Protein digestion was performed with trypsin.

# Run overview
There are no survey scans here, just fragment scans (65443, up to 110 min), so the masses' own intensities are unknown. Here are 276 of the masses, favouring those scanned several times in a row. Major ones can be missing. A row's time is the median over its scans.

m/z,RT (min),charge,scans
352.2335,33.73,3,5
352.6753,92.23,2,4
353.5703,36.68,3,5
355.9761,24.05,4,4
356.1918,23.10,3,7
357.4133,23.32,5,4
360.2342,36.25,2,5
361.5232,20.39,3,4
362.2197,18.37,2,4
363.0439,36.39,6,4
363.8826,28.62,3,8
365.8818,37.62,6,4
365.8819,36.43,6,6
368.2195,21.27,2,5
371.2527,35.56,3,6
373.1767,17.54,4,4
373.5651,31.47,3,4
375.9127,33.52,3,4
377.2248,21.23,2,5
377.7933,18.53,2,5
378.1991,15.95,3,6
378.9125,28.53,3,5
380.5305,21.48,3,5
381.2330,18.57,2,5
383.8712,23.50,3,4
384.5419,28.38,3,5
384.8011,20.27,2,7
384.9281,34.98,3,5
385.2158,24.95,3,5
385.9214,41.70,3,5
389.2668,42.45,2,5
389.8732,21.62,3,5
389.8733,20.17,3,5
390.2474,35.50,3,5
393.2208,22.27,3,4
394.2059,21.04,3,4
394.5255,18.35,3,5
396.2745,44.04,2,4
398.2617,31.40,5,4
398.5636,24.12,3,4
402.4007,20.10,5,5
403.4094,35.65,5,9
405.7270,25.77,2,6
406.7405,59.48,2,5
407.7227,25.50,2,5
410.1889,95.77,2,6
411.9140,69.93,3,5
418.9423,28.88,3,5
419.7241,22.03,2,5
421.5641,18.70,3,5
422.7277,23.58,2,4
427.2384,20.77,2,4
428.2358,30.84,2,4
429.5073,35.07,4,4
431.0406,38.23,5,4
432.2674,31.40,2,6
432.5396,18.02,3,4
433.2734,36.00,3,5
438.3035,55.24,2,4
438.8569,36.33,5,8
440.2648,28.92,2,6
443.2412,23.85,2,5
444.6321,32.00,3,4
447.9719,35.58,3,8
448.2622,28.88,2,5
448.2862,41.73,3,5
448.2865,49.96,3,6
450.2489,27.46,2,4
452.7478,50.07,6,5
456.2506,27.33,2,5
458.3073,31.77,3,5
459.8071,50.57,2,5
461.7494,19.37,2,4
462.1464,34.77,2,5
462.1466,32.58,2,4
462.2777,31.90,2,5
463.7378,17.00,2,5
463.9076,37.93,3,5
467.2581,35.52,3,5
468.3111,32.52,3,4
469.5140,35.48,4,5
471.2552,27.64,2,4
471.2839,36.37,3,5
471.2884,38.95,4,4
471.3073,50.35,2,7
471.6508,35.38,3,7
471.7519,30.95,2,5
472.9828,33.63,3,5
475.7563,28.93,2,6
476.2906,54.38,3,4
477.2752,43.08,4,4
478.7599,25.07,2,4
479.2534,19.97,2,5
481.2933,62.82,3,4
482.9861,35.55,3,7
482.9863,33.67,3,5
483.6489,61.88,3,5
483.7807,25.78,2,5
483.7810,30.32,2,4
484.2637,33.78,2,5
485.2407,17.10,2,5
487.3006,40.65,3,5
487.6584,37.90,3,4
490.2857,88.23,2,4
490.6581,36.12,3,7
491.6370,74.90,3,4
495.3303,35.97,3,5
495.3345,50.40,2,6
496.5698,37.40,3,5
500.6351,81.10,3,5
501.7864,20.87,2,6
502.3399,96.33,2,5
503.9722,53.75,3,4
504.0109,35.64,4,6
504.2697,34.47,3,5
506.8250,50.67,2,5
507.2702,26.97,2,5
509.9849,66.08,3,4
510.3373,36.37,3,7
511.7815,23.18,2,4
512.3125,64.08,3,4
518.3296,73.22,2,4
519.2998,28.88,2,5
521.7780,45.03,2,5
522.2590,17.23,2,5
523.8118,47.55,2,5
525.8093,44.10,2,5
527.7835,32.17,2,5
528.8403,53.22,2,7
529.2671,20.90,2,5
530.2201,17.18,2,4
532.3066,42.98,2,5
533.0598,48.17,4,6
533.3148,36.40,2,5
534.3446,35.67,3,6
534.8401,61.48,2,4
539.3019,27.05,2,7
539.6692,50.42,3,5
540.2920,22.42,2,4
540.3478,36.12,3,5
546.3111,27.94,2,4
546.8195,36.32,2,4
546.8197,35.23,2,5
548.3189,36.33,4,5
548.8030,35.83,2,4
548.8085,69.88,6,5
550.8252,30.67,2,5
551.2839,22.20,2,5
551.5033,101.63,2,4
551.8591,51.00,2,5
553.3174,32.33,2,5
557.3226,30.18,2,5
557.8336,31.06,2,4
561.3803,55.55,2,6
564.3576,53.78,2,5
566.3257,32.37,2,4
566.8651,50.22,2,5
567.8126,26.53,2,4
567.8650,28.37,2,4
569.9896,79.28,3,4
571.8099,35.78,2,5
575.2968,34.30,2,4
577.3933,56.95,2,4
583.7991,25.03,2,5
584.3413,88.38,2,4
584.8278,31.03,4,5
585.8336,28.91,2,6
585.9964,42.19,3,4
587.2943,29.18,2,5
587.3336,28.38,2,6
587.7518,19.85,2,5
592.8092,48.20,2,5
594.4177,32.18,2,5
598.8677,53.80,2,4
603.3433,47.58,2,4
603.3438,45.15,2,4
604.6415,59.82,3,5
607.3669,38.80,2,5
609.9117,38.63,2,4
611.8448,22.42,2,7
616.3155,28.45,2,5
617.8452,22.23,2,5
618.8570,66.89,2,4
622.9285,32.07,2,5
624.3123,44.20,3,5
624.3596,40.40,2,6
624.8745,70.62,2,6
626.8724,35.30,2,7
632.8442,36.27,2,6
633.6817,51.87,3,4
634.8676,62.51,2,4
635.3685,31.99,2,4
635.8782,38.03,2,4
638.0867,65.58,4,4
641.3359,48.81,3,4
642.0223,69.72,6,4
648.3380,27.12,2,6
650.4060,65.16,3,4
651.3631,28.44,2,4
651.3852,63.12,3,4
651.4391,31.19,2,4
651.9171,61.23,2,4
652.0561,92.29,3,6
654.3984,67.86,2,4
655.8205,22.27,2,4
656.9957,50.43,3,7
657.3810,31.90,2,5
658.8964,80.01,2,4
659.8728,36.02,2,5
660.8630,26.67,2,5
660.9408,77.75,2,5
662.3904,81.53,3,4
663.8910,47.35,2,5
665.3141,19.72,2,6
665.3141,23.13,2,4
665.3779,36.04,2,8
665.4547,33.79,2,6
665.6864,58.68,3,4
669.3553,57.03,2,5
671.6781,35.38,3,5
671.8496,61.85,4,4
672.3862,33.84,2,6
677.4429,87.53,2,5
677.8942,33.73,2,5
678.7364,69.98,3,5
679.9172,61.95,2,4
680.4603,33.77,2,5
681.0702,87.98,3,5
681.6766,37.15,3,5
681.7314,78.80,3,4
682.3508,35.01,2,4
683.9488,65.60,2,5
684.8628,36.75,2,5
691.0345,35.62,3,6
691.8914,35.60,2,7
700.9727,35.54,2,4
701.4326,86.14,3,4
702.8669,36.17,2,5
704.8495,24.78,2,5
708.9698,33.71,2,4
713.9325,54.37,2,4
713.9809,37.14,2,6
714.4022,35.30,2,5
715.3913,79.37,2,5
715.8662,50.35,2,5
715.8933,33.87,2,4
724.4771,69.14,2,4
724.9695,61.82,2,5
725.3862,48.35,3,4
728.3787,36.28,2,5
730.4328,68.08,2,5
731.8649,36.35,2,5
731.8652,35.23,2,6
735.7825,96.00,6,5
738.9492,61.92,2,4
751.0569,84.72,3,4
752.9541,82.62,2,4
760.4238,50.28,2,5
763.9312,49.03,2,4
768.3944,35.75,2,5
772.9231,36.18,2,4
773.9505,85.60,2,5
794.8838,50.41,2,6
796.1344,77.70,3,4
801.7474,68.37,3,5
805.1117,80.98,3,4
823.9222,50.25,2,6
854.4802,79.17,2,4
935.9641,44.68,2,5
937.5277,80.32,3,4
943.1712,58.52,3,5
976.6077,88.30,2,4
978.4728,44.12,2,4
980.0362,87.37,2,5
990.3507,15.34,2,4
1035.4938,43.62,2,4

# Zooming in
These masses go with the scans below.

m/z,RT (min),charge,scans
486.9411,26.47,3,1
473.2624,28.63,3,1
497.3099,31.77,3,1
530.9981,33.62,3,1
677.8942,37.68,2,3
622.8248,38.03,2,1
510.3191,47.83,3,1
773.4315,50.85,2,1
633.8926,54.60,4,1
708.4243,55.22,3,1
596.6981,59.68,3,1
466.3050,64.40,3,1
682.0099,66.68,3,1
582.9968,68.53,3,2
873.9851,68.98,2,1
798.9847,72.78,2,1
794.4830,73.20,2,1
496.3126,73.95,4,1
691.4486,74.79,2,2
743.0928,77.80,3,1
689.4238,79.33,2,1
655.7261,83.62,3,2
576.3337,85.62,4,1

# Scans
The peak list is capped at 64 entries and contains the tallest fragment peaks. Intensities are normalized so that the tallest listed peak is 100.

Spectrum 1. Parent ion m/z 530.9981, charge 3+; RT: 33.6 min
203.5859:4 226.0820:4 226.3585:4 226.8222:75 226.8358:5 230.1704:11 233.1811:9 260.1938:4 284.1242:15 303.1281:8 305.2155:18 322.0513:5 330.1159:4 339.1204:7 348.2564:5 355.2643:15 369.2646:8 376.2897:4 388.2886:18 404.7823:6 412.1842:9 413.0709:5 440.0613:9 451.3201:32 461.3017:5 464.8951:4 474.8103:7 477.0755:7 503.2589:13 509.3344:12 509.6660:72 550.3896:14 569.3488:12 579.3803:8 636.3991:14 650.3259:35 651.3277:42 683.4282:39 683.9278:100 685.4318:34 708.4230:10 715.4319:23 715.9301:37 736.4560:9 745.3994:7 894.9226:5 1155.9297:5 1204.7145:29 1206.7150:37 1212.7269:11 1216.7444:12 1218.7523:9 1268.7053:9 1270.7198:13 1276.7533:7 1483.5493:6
Best candidate: [TMTpro]-K[TMTpro]AM[Oxidation]GAGK[TMTpro], more likely than not
Interpreted peaks:
- cleaved tag, 305.22
- b1++, 369.26
- b2++, 404.78
- y1+, 451.32
- precursor-CH4SO+++, 509.67
- y3+, 579.38
- y4+, 636.40

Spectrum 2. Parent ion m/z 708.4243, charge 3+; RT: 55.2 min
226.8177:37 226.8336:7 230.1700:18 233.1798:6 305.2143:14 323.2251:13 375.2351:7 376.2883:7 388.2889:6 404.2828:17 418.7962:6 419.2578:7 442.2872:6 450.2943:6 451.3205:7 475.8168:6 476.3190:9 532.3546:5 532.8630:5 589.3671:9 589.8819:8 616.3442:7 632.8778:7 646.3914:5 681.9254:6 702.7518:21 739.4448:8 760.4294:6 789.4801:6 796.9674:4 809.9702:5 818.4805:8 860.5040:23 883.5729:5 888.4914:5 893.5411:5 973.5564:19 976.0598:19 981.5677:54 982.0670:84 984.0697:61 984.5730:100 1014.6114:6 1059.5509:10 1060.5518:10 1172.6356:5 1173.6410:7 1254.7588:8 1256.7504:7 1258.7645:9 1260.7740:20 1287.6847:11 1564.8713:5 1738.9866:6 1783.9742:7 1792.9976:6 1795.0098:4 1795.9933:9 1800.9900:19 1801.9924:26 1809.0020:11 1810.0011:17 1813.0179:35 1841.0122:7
Best candidate: [TMTpro]-VK[TMTpro]NLNGQNGTISLR as its M+1 isotope, highly likely
Interpreted peaks:
- cleaved tag, 305.21
- y3+, 375.24
- a1+, 376.29
- b1+, 404.28
- b2++, 418.80
- b3++, 475.82
- b3++ 13C, 476.32
- b4++, 532.35
- y5+, 589.37
- y6+, 646.39
- b7++, 681.93
- y7+, 760.43
- y8+, 888.49
- y10+, 1059.55
- y10+ 13C, 1060.55
- y11+, 1172.64
- y11+ 13C, 1173.64

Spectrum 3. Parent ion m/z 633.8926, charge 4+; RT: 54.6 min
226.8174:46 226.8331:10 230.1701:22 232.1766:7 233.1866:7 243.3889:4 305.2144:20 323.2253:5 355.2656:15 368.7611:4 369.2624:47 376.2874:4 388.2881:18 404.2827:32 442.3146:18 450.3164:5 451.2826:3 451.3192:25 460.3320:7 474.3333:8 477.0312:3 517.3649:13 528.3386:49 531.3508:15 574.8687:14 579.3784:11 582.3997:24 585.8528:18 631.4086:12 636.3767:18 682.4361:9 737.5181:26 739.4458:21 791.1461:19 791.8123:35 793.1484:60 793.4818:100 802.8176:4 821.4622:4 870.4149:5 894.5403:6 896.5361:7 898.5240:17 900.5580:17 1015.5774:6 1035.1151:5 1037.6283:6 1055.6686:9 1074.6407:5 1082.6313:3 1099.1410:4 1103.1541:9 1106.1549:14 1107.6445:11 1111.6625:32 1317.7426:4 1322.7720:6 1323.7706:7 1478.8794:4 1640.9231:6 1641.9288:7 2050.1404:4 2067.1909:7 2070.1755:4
Best candidate: [TMTpro]-K[TMTpro]PLNSLTN[Deamidated]GDK[TMTpro]K[TMTpro], almost certain
Interpreted peaks:
- cleaved tag, 305.21
- b1++, 369.26
- y2++, 442.31
- y1+, 451.32
- b3++, 474.33
- y4++, 528.34
- b4++, 531.35
- b5++, 574.87
- y5++, 585.85
- b6++, 631.41
- y6++, 636.38
- b1+, 737.52
- b8++, 739.45
- y11++, 898.52
- y4+, 1055.67

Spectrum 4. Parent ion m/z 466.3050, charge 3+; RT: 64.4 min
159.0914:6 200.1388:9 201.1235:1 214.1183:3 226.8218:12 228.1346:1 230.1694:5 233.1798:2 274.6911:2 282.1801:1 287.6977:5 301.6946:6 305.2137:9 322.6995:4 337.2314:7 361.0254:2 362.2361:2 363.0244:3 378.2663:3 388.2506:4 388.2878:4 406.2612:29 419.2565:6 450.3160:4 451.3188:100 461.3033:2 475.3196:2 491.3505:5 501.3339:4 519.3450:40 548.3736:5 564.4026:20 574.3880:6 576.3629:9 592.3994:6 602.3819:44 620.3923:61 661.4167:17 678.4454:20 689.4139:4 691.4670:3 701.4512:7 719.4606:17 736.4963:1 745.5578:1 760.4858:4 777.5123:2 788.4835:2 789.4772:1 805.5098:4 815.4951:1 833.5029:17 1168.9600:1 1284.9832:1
Best candidate: [TMTpro]-TLTVNIK[TMTpro], almost certain
Interpreted peaks:
- internal NI-CO, 200.14
- internal TV, 201.12
- internal VN, 214.12
- internal NI, 228.13
- cleaved tag, 305.21
- a1+, 378.27
- b1+, 406.26
- y1+, 451.32
- a2+, 491.35
- b2-H2O+, 501.33
- b2+, 519.35
- y2+, 564.40
- a3+, 592.40
- b3-H2O+, 602.38
- b3+, 620.39
- y3-NH3+, 661.42
- y3+, 678.45
- a4+, 691.47
- b4-H2O+, 701.45
- b4+, 719.46
- y4-NH3+, 760.49
- y4+, 777.51
- a5+, 805.51
- b5-H2O+, 815.50
- b5+, 833.50

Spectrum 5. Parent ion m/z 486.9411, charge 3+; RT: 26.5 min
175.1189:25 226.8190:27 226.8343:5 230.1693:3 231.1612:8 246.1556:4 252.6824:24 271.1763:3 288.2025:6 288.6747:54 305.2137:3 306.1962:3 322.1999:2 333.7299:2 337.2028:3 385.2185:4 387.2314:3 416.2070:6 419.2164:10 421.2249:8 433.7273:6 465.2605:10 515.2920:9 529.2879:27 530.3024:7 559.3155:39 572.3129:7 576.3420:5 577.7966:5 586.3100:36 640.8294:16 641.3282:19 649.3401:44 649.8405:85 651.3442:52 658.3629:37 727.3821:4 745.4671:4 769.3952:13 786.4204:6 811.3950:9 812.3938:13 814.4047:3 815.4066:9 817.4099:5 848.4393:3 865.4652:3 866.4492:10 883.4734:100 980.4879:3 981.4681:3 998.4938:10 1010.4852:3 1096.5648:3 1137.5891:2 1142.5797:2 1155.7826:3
Best candidate: [TMTpro]-RDPQGAQNLR, almost certain
Interpreted peaks:
- y1+, 175.12
- b1++, 231.16
- y2-NH3+, 271.18
- y2+, 288.20
- b2++, 288.67
- cleaved tag, 305.21
- b3++, 337.20
- y3-NH3+, 385.22
- b5-NH3++, 421.22
- y8-NH3++, 433.73
- b6++, 465.26
- b7++, 529.29
- y4+, 530.30
- b2-NH3+, 559.32
- b2+, 576.34
- b8-NH3++, 577.80
- b8++, 586.31
- y6+, 658.36
- y7-NH3+, 769.40
- y7+, 786.42
- y8-NH3+, 866.45
- y8+, 883.47
- y9-H2O+, 980.49
- y9-NH3+, 981.47
- y9+, 998.49

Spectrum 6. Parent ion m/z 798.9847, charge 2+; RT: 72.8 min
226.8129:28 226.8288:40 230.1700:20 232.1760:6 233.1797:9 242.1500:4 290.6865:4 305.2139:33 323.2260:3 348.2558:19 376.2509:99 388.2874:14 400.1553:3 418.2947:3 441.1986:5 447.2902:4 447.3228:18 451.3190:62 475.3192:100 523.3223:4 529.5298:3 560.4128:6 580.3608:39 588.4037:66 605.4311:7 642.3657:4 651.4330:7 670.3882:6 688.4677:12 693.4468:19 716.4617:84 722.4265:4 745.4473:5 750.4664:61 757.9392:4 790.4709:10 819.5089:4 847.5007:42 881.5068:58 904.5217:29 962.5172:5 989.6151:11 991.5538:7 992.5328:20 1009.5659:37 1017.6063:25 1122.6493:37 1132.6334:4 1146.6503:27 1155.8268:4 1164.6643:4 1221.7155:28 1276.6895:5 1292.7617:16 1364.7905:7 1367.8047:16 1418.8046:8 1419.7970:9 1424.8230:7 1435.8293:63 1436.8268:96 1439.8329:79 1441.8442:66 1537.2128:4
Best candidate: [TMTpro]-AVLQMGLEK[TMTpro], almost certain
Interpreted peaks:
- internal LQ, 242.15
- cleaved tag, 305.21
- a1+, 348.26
- b1+, 376.25
- a2+, 447.32
- y1+, 451.32
- b2+, 475.32
- a3+, 560.41
- y2+, 580.36
- b3+, 588.40
- a4+, 688.47
- y3+, 693.45
- b4+, 716.46
- y4+, 750.47
- precursor-NH3++, 790.47
- a5+, 819.51
- b5+, 847.50
- y5+, 881.51
- b6+, 904.52
- a7+, 989.62
- y6-H2O+, 991.55
- y6-NH3+, 992.53
- y6+, 1009.57
- b7+, 1017.61
- y7+, 1122.65
- b8+, 1146.65
- y8+, 1221.72

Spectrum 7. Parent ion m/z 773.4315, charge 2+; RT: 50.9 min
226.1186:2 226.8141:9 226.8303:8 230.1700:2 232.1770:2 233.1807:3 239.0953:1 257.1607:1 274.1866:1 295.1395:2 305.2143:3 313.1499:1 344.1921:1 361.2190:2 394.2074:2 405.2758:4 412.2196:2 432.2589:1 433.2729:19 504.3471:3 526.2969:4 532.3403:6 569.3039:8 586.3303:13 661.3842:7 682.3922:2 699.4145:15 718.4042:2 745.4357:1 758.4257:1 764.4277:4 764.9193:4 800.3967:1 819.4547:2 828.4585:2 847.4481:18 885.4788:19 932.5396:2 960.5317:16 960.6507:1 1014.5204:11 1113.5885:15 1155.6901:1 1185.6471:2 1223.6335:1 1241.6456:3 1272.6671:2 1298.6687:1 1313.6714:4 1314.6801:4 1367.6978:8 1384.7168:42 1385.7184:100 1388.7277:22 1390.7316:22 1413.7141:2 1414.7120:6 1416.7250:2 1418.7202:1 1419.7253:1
Best candidate: [TMTpro]-QVEGELPGASVR, almost certain
Interpreted peaks:
- internal PGA, 226.12
- y2-NH3+, 257.16
- y2+, 274.19
- cleaved tag, 305.21
- internal PGAS, 313.15
- y3-NH3+, 344.19
- y3+, 361.22
- a1+, 405.28
- internal PGASV, 412.22
- y4+, 432.26
- b1+, 433.27
- a2+, 504.35
- b2+, 532.34
- y6-NH3+, 569.30
- y6+, 586.33
- b3+, 661.38
- y7-NH3+, 682.39
- y7+, 699.41
- b4+, 718.40
- precursor-H2O++, 764.43
- precursor-NH3++, 764.92
- a5+, 819.45
- y8+, 828.46
- b5+, 847.45
- y9+, 885.48
- a6+, 932.54
- b6+, 960.53
- y10+, 1014.52
- y11+, 1113.59
- b9+, 1185.65
- b10+, 1272.67

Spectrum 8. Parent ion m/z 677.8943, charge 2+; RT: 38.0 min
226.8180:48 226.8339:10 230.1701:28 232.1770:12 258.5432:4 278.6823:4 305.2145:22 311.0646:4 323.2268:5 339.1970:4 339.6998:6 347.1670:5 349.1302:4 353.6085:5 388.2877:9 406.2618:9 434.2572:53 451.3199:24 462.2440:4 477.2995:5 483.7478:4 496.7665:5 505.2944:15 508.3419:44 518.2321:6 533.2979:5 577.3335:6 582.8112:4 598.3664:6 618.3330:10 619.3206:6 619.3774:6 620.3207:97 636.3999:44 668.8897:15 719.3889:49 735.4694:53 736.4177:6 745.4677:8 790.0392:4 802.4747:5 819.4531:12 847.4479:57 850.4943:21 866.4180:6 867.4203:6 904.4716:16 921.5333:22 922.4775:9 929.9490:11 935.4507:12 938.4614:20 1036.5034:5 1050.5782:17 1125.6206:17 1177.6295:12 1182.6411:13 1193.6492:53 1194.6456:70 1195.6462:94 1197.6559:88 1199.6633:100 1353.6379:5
Best candidate: [TMTpro]-EAN[Deamidated]VQGK[TMTpro], almost certain
Interpreted peaks:
- cleaved tag, 305.21
- a1+, 406.26
- b1+, 434.26
- y1+, 451.32
- a2+, 477.30
- b2+, 505.29
- y2+, 508.34
- y3-NH3+, 619.38
- b3+, 620.32
- y3+, 636.40
- precursor-H2O++, 668.89
- b4+, 719.39
- y4+, 735.47
- a5+, 819.45
- b5+, 847.45
- y5+, 850.49
- b6+, 904.47
- y6+, 921.53

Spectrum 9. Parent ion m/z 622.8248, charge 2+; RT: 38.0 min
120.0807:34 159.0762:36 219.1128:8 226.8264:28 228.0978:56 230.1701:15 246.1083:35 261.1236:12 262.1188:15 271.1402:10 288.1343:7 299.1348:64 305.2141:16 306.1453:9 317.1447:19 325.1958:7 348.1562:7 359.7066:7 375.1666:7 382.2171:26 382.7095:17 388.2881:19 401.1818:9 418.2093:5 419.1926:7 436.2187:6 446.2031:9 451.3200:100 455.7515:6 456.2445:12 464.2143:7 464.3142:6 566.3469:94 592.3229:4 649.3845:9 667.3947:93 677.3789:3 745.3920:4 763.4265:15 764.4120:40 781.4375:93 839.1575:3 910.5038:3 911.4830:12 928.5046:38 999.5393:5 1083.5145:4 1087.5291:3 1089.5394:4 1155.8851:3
Best candidate: SASAFNTDK[TMTpro], almost certain
Interpreted peaks:
- immonium F, 120.08
- b2+, 159.08
- internal AF, 219.11
- b3-H2O+, 228.10
- b3+, 246.11
- internal FN, 262.12
- internal SAF-H2O, 288.13
- b4-H2O+, 299.13
- cleaved tag, 305.21
- internal SAF, 306.15
- b4+, 317.14
- y4-H2O++, 382.22
- y4-NH3++, 382.71
- a5+, 436.22
- b5-H2O+, 446.20
- y1+, 451.32
- y5-H2O++, 455.75
- y5-NH3++, 456.24
- b5+, 464.21
- y2+, 566.35
- y3-H2O+, 649.38
- y3+, 667.39
- y4-H2O+, 763.43
- y4-NH3+, 764.41
- y4+, 781.44
- y5-H2O+, 910.50
- y5-NH3+, 911.48
- y5+, 928.50
- y6+, 999.54

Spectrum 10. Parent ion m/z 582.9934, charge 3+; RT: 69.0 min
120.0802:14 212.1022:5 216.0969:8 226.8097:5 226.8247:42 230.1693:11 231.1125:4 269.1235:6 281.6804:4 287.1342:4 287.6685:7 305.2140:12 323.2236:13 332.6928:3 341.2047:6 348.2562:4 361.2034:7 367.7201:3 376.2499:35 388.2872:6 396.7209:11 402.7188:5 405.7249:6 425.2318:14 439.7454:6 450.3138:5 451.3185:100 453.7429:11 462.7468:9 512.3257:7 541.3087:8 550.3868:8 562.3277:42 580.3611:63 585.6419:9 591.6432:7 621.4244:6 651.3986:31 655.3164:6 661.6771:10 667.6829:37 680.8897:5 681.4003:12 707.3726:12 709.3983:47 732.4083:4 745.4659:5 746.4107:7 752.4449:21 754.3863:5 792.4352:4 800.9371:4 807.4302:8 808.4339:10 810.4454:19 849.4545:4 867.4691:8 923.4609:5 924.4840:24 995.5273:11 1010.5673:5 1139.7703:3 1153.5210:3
Best candidate: [TMTpro]-AWFTGGATAEK[TMTpro], almost certain
Interpreted peaks:
- immonium F, 120.08
- internal TGG, 216.10
- y2-H2O++, 281.68
- internal TGGA, 287.13
- cleaved tag, 305.21
- a1+, 348.26
- y4-H2O++, 367.72
- b1+, 376.25
- y1+, 451.32
- b2+, 562.33
- y2+, 580.36
- y3+, 651.40
- a3+, 681.40
- b3+, 709.40
- y4+, 752.44
- b4-H2O+, 792.44
- b4+, 810.45
- b5-H2O+, 849.45
- b5+, 867.47
- b6+, 924.48
- b7+, 995.53

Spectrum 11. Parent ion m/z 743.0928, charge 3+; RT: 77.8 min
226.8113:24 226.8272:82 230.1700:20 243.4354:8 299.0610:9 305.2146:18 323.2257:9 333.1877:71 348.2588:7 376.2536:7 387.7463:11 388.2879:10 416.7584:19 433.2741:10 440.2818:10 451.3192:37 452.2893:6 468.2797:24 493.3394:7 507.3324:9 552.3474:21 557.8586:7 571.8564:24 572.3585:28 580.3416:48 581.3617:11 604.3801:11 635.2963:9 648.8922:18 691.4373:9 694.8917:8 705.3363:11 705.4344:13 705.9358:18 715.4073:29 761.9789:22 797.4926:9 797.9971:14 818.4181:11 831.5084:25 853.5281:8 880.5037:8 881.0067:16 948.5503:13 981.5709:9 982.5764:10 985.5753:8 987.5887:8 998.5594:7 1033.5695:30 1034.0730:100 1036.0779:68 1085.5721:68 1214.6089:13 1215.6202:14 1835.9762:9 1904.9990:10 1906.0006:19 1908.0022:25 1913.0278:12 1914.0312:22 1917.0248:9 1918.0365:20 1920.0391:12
Best candidate: [TMTpro]-YLK[TMTpro]EPGILAWDASR, almost certain
Interpreted peaks:
- cleaved tag, 305.21
- y3+, 333.19
- a1+, 440.28
- internal PGILA, 452.29
- b1+, 468.28
- b3++, 507.33
- b4++, 571.86
- b4++ 13C, 572.36
- b2+, 581.36
- b6++, 648.89
- y6+, 705.34
- b7++, 705.43
- b7++ 13C, 705.94
- b8++, 761.98
- b9++, 797.49
- b9++ 13C, 798.00
- y7+, 818.42
- y13++, 880.50
- y13++ 13C, 881.01
- y10+, 1085.57
- y11+, 1214.61
- y11+ 13C, 1215.62

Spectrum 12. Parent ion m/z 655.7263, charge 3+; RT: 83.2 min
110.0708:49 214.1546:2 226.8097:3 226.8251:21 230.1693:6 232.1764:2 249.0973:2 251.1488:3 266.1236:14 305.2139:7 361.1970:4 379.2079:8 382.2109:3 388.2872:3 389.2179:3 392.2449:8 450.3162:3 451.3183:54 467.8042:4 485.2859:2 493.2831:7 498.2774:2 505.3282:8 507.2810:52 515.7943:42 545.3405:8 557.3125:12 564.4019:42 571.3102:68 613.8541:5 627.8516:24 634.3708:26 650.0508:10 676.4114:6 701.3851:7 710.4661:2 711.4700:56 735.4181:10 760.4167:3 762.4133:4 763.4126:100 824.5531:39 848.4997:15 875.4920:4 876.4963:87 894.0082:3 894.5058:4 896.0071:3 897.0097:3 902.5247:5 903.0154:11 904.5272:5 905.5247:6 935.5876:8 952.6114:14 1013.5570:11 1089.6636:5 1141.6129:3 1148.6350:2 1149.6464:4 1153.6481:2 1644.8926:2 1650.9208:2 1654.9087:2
Best candidate: [TMTpro]-SLEEIHQLFLK[TMTpro], almost certain
Interpreted peaks:
- immonium H, 110.07
- internal IH, 251.15
- internal HQ, 266.12
- cleaved tag, 305.21
- internal IHQ, 379.21
- internal QLF, 389.22
- b1+, 392.24
- y1+, 451.32
- b6-H2O++, 498.28
- b2+, 505.33
- b6++, 507.28
- y6++, 545.34
- y2+, 564.40
- b7++, 571.31
- b8++, 627.85
- b3+, 634.37
- precursor-NH3+++, 650.05
- b9++, 701.39
- y3+, 711.47
- a4+, 735.42
- b4+, 763.41
- y4+, 824.55
- a5+, 848.50
- b5+, 876.50
- y5-NH3+, 935.59
- y5+, 952.61
- b6+, 1013.56
- y6+, 1089.66
- b7+, 1141.61

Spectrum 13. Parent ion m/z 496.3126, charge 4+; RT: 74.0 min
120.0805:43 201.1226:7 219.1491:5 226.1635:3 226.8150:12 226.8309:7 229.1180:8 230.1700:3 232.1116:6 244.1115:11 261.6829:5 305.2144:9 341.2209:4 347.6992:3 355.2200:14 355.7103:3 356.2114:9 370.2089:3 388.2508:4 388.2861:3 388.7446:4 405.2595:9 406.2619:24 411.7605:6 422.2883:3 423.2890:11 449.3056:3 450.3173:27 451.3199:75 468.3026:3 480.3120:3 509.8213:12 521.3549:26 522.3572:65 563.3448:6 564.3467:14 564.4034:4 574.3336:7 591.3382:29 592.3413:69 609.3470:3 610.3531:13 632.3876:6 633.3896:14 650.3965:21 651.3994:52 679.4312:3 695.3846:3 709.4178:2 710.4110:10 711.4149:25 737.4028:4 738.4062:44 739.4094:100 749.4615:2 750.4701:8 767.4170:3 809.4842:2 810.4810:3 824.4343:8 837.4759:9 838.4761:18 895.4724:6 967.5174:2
Best candidate: [TMTpro]-VAPHILTVAPDLK[TMTpro], highly likely
Interpreted peaks:
- y1++, 226.16
- cleaved tag, 305.21
- b4++, 355.22
- y4++, 388.74
- b5++, 411.76
- y1+, 451.32
- b6++, 468.30
- b7-H2O++, 509.82
- y2+, 564.40
- y3+, 679.43

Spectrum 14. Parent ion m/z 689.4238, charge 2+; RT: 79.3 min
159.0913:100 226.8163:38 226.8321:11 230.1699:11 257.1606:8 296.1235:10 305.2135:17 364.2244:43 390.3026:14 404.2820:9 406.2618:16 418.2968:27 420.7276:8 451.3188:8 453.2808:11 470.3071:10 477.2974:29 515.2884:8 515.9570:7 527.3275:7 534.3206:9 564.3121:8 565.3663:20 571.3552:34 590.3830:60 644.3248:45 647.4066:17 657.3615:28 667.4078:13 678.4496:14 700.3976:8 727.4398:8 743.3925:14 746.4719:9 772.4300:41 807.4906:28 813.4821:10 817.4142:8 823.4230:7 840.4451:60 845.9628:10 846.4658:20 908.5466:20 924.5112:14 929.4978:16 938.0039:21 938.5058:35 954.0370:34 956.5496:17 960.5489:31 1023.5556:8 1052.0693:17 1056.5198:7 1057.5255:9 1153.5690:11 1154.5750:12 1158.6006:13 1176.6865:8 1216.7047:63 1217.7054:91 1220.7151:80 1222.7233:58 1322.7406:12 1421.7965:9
Best candidate: [TMTpro]-LFIETPVVR, almost certain
Interpreted peaks:
- y2-NH3+, 257.16
- cleaved tag, 305.21
- a1+, 390.30
- b1+, 418.30
- y4-NH3+, 453.28
- y4+, 470.31
- b2+, 565.37
- y5+, 571.36
- b3+, 678.45
- y6+, 700.40
- b4+, 807.49
- y7+, 813.48
- b5+, 908.55
- y8+, 960.55
Probably mixed in: [TMTpro]-TALHLATYRPDFPSVAGWPSEPVANFHR, charge 5, m/z 688.96; its peaks: b2+ 477.30, b3+ 590.38, y5+ 644.32, b4+ 727.44, y6+ 743.39, y7+ 840.45, y9+ 1056.52, y10+ 1153.57

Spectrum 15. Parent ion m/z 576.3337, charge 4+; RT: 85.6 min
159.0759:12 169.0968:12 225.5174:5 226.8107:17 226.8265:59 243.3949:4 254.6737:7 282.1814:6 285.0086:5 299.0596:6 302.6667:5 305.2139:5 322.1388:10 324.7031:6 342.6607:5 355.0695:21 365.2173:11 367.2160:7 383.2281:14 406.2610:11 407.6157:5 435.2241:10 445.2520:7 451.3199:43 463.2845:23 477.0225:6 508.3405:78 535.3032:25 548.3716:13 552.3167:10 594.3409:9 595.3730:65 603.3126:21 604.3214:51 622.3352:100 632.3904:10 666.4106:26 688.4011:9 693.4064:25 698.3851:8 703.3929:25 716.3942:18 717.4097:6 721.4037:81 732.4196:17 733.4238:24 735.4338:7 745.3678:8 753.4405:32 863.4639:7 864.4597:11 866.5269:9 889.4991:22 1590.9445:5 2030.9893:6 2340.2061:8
Best candidate: [TMTpro]-TESVPAITYGLLSASGK[TMTpro], almost certain
Interpreted peaks:
- internal SA, 159.08
- internal PA, 169.10
- y2++, 254.67
- internal PAI, 282.18
- cleaved tag, 305.21
- internal TYG, 322.14
- y4-H2O++, 324.70
- internal PAIT, 383.23
- b1+, 406.26
- internal ITYG, 435.22
- y1+, 451.32
- y2+, 508.34
- b2+, 535.30
- a3+, 594.34
- y3+, 595.37
- internal PAITYG, 603.31
- b3-H2O+, 604.32
- b3+, 622.34
- y4+, 666.41
- a4+, 693.41
- b4-H2O+, 703.39
- b4+, 721.40
- y5-H2O+, 735.43
- y5+, 753.44
- y6+, 866.53
- b6+, 889.50

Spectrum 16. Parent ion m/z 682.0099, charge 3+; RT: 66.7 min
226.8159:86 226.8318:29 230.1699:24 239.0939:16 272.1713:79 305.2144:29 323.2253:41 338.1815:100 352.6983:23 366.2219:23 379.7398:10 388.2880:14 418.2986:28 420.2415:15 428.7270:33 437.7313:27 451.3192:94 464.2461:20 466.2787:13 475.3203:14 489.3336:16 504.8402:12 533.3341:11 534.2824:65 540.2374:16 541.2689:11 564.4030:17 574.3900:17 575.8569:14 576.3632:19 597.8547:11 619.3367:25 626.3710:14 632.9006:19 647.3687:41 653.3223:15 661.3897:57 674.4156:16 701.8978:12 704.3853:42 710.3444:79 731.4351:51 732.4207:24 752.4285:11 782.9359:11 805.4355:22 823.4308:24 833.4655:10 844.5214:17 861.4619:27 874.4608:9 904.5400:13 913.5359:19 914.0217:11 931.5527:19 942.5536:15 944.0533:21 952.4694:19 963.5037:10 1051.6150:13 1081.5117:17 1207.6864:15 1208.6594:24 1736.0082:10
Best candidate: [TMTpro]-DNIGTSAEELGLSDYR, almost certain
Interpreted peaks:
- cleaved tag, 305.21
- y2+, 338.18
- b1+, 420.24
- b2+, 534.28
- y4+, 540.24
- b3+, 647.37
- y5+, 653.32
- b4+, 704.39
- y6+, 710.34
- b5+, 805.44
- y7+, 823.43
- b6-H2O+, 874.46
- y8+, 952.47
- b7+, 963.50
- y9+, 1081.51

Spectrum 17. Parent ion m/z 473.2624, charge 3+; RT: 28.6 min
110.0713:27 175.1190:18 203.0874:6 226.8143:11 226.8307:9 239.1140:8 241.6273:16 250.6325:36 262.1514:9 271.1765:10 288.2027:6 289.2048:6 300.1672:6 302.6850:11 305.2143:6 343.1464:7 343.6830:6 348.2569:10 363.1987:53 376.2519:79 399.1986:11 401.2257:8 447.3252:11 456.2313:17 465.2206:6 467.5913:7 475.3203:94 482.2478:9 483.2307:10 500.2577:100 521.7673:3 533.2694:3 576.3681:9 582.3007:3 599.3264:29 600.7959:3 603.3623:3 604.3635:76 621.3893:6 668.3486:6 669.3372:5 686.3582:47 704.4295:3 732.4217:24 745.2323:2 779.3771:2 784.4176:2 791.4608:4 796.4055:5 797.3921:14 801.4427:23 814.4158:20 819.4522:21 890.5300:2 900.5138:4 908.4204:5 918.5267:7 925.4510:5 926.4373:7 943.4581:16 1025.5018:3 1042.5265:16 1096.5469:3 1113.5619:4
Best candidate: [TMTpro]-AVEQSVHTSR, almost certain
Interpreted peaks:
- immonium H, 110.07
- y1+, 175.12
- internal HT, 239.11
- y4-H2O++, 241.63
- y4++, 250.63
- y2+, 262.15
- y5++, 300.17
- cleaved tag, 305.21
- y6++, 343.68
- a1+, 348.26
- y3+, 363.20
- b1+, 376.25
- y7-NH3++, 399.20
- a2+, 447.33
- precursor-NH3+++, 467.59
- b2+, 475.32
- y4-H2O+, 482.25
- y4-NH3+, 483.23
- y4+, 500.26
- y9++, 521.77
- a3+, 576.37
- y5-NH3+, 582.30
- y5+, 599.33
- b3+, 604.36
- y6-H2O+, 668.35
- y6-NH3+, 669.34
- y6+, 686.36
- a4+, 704.43
- b4+, 732.42
- a5+, 791.46
- y7-H2O+, 796.41
- y7-NH3+, 797.39
- b5-H2O+, 801.44
- y7+, 814.42
- b5+, 819.45
- a6+, 890.53
- b6-H2O+, 900.51
- b6+, 918.53
- y8-H2O+, 925.45
- y8-NH3+, 926.44
- y8+, 943.46
- y9-NH3+, 1025.50
- y9+, 1042.53

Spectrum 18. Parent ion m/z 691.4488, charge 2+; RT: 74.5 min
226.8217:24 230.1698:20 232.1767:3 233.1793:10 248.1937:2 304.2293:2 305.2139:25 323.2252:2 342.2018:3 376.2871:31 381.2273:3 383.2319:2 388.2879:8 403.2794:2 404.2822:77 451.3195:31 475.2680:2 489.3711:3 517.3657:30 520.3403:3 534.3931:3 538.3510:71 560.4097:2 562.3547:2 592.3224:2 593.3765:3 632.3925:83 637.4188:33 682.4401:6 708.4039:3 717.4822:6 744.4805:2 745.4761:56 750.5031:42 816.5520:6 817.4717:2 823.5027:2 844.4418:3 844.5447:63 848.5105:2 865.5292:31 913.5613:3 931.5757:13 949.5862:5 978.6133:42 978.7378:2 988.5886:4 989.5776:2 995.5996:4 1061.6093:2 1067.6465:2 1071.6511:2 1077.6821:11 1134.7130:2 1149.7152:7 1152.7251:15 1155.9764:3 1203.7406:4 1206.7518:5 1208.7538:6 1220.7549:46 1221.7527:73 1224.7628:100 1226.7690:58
Best candidate: [TMTpro]-VIDLVSK[TMTpro], more likely than not; else [TMTpro]-VIDIVSK[TMTpro], less likely
Mass alone cannot separate the I and L versions.
Interpreted peaks (first sequence):
- cleaved tag, 305.21
- internal IDL, 342.20
- a1+, 376.29
- b1+, 404.28
- y1+, 451.32
- a2+, 489.37
- b2+, 517.37
- y2-H2O+, 520.34
- y2+, 538.35
- b3+, 632.39
- y3+, 637.42
- precursor-H2O++, 682.44
- a4+, 717.48
- b4+, 745.48
- y4+, 750.50
- a5+, 816.55
- b5+, 844.54
- y5-NH3+, 848.51
- y5+, 865.53
- b6-H2O+, 913.56
- b6+, 931.58
- y6+, 978.61

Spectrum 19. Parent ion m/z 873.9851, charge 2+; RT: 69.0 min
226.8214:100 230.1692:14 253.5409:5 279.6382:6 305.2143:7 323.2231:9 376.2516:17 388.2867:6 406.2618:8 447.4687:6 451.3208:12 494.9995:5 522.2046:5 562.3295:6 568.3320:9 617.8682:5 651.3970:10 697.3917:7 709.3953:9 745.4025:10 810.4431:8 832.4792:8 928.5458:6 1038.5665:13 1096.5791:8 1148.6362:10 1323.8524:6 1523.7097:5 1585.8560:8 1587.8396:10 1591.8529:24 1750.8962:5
Same neutral mass as scan 10, at another charge and at about the same time. Shared peaks include that scan's b1+, b2+, b3+, b4+, y1+ and y3+.
Best candidate: [TMTpro]-AWFTGGATAEK[TMTpro], almost certain
Interpreted peaks:
- cleaved tag, 305.21
- b1+, 376.25
- y1+, 451.32
- b2+, 562.33
- y3+, 651.40
- b3+, 709.40
- b4+, 810.44
- y8+, 1038.57
- b8+, 1096.58

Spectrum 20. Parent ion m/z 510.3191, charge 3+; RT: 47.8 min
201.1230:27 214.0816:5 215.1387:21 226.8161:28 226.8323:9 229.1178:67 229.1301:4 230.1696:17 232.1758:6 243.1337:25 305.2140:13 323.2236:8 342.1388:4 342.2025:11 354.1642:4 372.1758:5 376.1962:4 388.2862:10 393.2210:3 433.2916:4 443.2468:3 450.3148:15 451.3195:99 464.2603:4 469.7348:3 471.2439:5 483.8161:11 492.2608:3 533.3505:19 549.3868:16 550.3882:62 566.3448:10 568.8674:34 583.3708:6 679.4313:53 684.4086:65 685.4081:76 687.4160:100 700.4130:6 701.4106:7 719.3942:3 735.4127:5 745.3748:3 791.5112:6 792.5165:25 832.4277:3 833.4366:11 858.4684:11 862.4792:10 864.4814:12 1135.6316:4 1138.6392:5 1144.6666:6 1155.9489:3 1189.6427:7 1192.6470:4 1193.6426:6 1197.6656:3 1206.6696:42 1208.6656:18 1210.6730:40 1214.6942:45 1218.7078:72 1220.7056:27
Best candidate: [TMTpro]-GK[TMTpro]ATVAFAR, about even
Interpreted peaks:
- y2-NH3+, 229.13
- cleaved tag, 305.21
- y3-NH3+, 376.20
- y3+, 393.22
- b3++, 433.29
- y4+, 464.26
- b4++, 483.82
- b5++, 533.35
- b6++, 568.87
- y7+, 735.41

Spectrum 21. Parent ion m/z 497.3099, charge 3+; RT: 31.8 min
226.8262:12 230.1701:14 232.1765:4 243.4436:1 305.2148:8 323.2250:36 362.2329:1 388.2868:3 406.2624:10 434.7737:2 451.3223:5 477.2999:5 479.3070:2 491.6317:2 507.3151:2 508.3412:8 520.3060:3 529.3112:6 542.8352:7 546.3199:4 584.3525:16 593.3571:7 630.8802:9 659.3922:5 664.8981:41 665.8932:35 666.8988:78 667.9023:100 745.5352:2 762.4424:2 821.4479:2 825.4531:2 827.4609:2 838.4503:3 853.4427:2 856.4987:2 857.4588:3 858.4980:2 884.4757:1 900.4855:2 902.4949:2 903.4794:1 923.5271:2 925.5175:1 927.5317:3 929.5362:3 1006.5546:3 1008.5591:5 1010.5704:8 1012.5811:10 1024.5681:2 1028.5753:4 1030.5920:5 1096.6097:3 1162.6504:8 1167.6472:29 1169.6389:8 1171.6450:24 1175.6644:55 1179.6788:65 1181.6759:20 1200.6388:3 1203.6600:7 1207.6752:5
Best candidate: none found

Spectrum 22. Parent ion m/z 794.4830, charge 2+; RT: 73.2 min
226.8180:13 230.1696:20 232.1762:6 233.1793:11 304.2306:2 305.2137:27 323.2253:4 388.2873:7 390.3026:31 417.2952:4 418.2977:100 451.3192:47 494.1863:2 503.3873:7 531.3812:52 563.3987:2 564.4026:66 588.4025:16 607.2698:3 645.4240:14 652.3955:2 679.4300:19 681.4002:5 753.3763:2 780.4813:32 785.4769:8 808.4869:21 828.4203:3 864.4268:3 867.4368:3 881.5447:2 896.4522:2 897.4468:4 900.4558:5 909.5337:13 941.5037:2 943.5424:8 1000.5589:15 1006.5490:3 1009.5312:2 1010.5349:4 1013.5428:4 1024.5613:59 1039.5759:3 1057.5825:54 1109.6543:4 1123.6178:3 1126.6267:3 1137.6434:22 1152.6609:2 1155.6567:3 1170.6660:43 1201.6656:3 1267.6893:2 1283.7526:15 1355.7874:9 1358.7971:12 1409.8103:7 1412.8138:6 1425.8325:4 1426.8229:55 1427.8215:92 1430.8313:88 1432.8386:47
Best candidate: [TMTpro]-LIGGYTDLK[TMTpro], almost certain
Interpreted peaks:
- cleaved tag, 305.21
- a1+, 390.30
- b1+, 418.30
- y1+, 451.32
- a2+, 503.39
- b2+, 531.38
- y2+, 564.40
- b3+, 588.40
- b4+, 645.42
- y3+, 679.43
- y4+, 780.48
- precursor-H2O++, 785.48
- b5+, 808.49
- a6+, 881.54
- b6+, 909.53
- y5+, 943.54
- y6+, 1000.56
- b7-H2O+, 1006.55
- b7+, 1024.56
- y7-H2O+, 1039.58
- y7+, 1057.58
- a8+, 1109.65
- b8+, 1137.64
- y8-H2O+, 1152.66
- y8+, 1170.67

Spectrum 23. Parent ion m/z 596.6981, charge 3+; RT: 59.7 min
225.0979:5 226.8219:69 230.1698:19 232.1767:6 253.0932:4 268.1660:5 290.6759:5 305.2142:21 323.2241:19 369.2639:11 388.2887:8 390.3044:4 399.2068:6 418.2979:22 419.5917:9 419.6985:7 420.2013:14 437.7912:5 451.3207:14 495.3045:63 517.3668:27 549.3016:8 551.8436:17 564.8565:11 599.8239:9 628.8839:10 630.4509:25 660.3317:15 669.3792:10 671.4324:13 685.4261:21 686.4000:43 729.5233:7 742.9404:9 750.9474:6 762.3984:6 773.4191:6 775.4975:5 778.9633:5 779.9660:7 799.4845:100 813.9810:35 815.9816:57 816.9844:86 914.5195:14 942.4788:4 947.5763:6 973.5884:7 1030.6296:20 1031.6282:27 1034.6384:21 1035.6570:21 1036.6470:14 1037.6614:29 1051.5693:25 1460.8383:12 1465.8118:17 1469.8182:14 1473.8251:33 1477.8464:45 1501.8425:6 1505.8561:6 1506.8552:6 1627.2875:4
Best candidate: [TMTpro]-K[TMTpro]HDLPGLMLR, almost certain
Interpreted peaks:
- internal LPG, 268.17
- cleaved tag, 305.21
- b1++, 369.26
- internal PGLM, 399.21
- b2++, 437.79
- b3++, 495.30
- b4++, 551.84
- b6++, 628.88
- y6-NH3+, 669.38
- b7++, 685.43
- y6+, 686.40
- b8++, 750.95
- y7+, 799.48
- y8+, 914.52
- y9+, 1051.57

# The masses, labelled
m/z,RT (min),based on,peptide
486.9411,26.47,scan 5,[TMTpro]-RDPQGAQNLR
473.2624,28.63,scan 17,[TMTpro]-AVEQSVHTSR
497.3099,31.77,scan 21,unlabelled
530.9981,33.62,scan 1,[TMTpro]-K[TMTpro]AM[Oxidation]GAGK[TMTpro] (uncertain)
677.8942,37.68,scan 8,[TMTpro]-EAN[Deamidated]VQGK[TMTpro]
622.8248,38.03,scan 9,SASAFNTDK[TMTpro]
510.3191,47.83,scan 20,[TMTpro]-GK[TMTpro]ATVAFAR (uncertain)
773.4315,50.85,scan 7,[TMTpro]-QVEGELPGASVR
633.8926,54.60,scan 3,[TMTpro]-K[TMTpro]PLNSLTN[Deamidated]GDK[TMTpro]K[TMTpro]
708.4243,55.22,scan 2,[TMTpro]-VK[TMTpro]NLNGQNGTISLR as its M+1 isotope
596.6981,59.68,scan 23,[TMTpro]-K[TMTpro]HDLPGLMLR
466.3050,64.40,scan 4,[TMTpro]-TLTVNIK[TMTpro]
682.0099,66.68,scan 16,[TMTpro]-DNIGTSAEELGLSDYR
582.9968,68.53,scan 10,[TMTpro]-AWFTGGATAEK[TMTpro]
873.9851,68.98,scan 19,[TMTpro]-AWFTGGATAEK[TMTpro]
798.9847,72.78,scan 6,[TMTpro]-AVLQMGLEK[TMTpro]
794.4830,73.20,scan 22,[TMTpro]-LIGGYTDLK[TMTpro]
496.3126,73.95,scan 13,[TMTpro]-VAPHILTVAPDLK[TMTpro]
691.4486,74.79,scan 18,[TMTpro]-VIDLVSK[TMTpro] (I or L uncertain)
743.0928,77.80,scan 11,[TMTpro]-YLK[TMTpro]EPGILAWDASR
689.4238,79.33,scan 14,[TMTpro]-LFIETPVVR
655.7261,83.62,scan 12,[TMTpro]-SLEEIHQLFLK[TMTpro]
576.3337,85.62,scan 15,[TMTpro]-TESVPAITYGLLSASGK[TMTpro]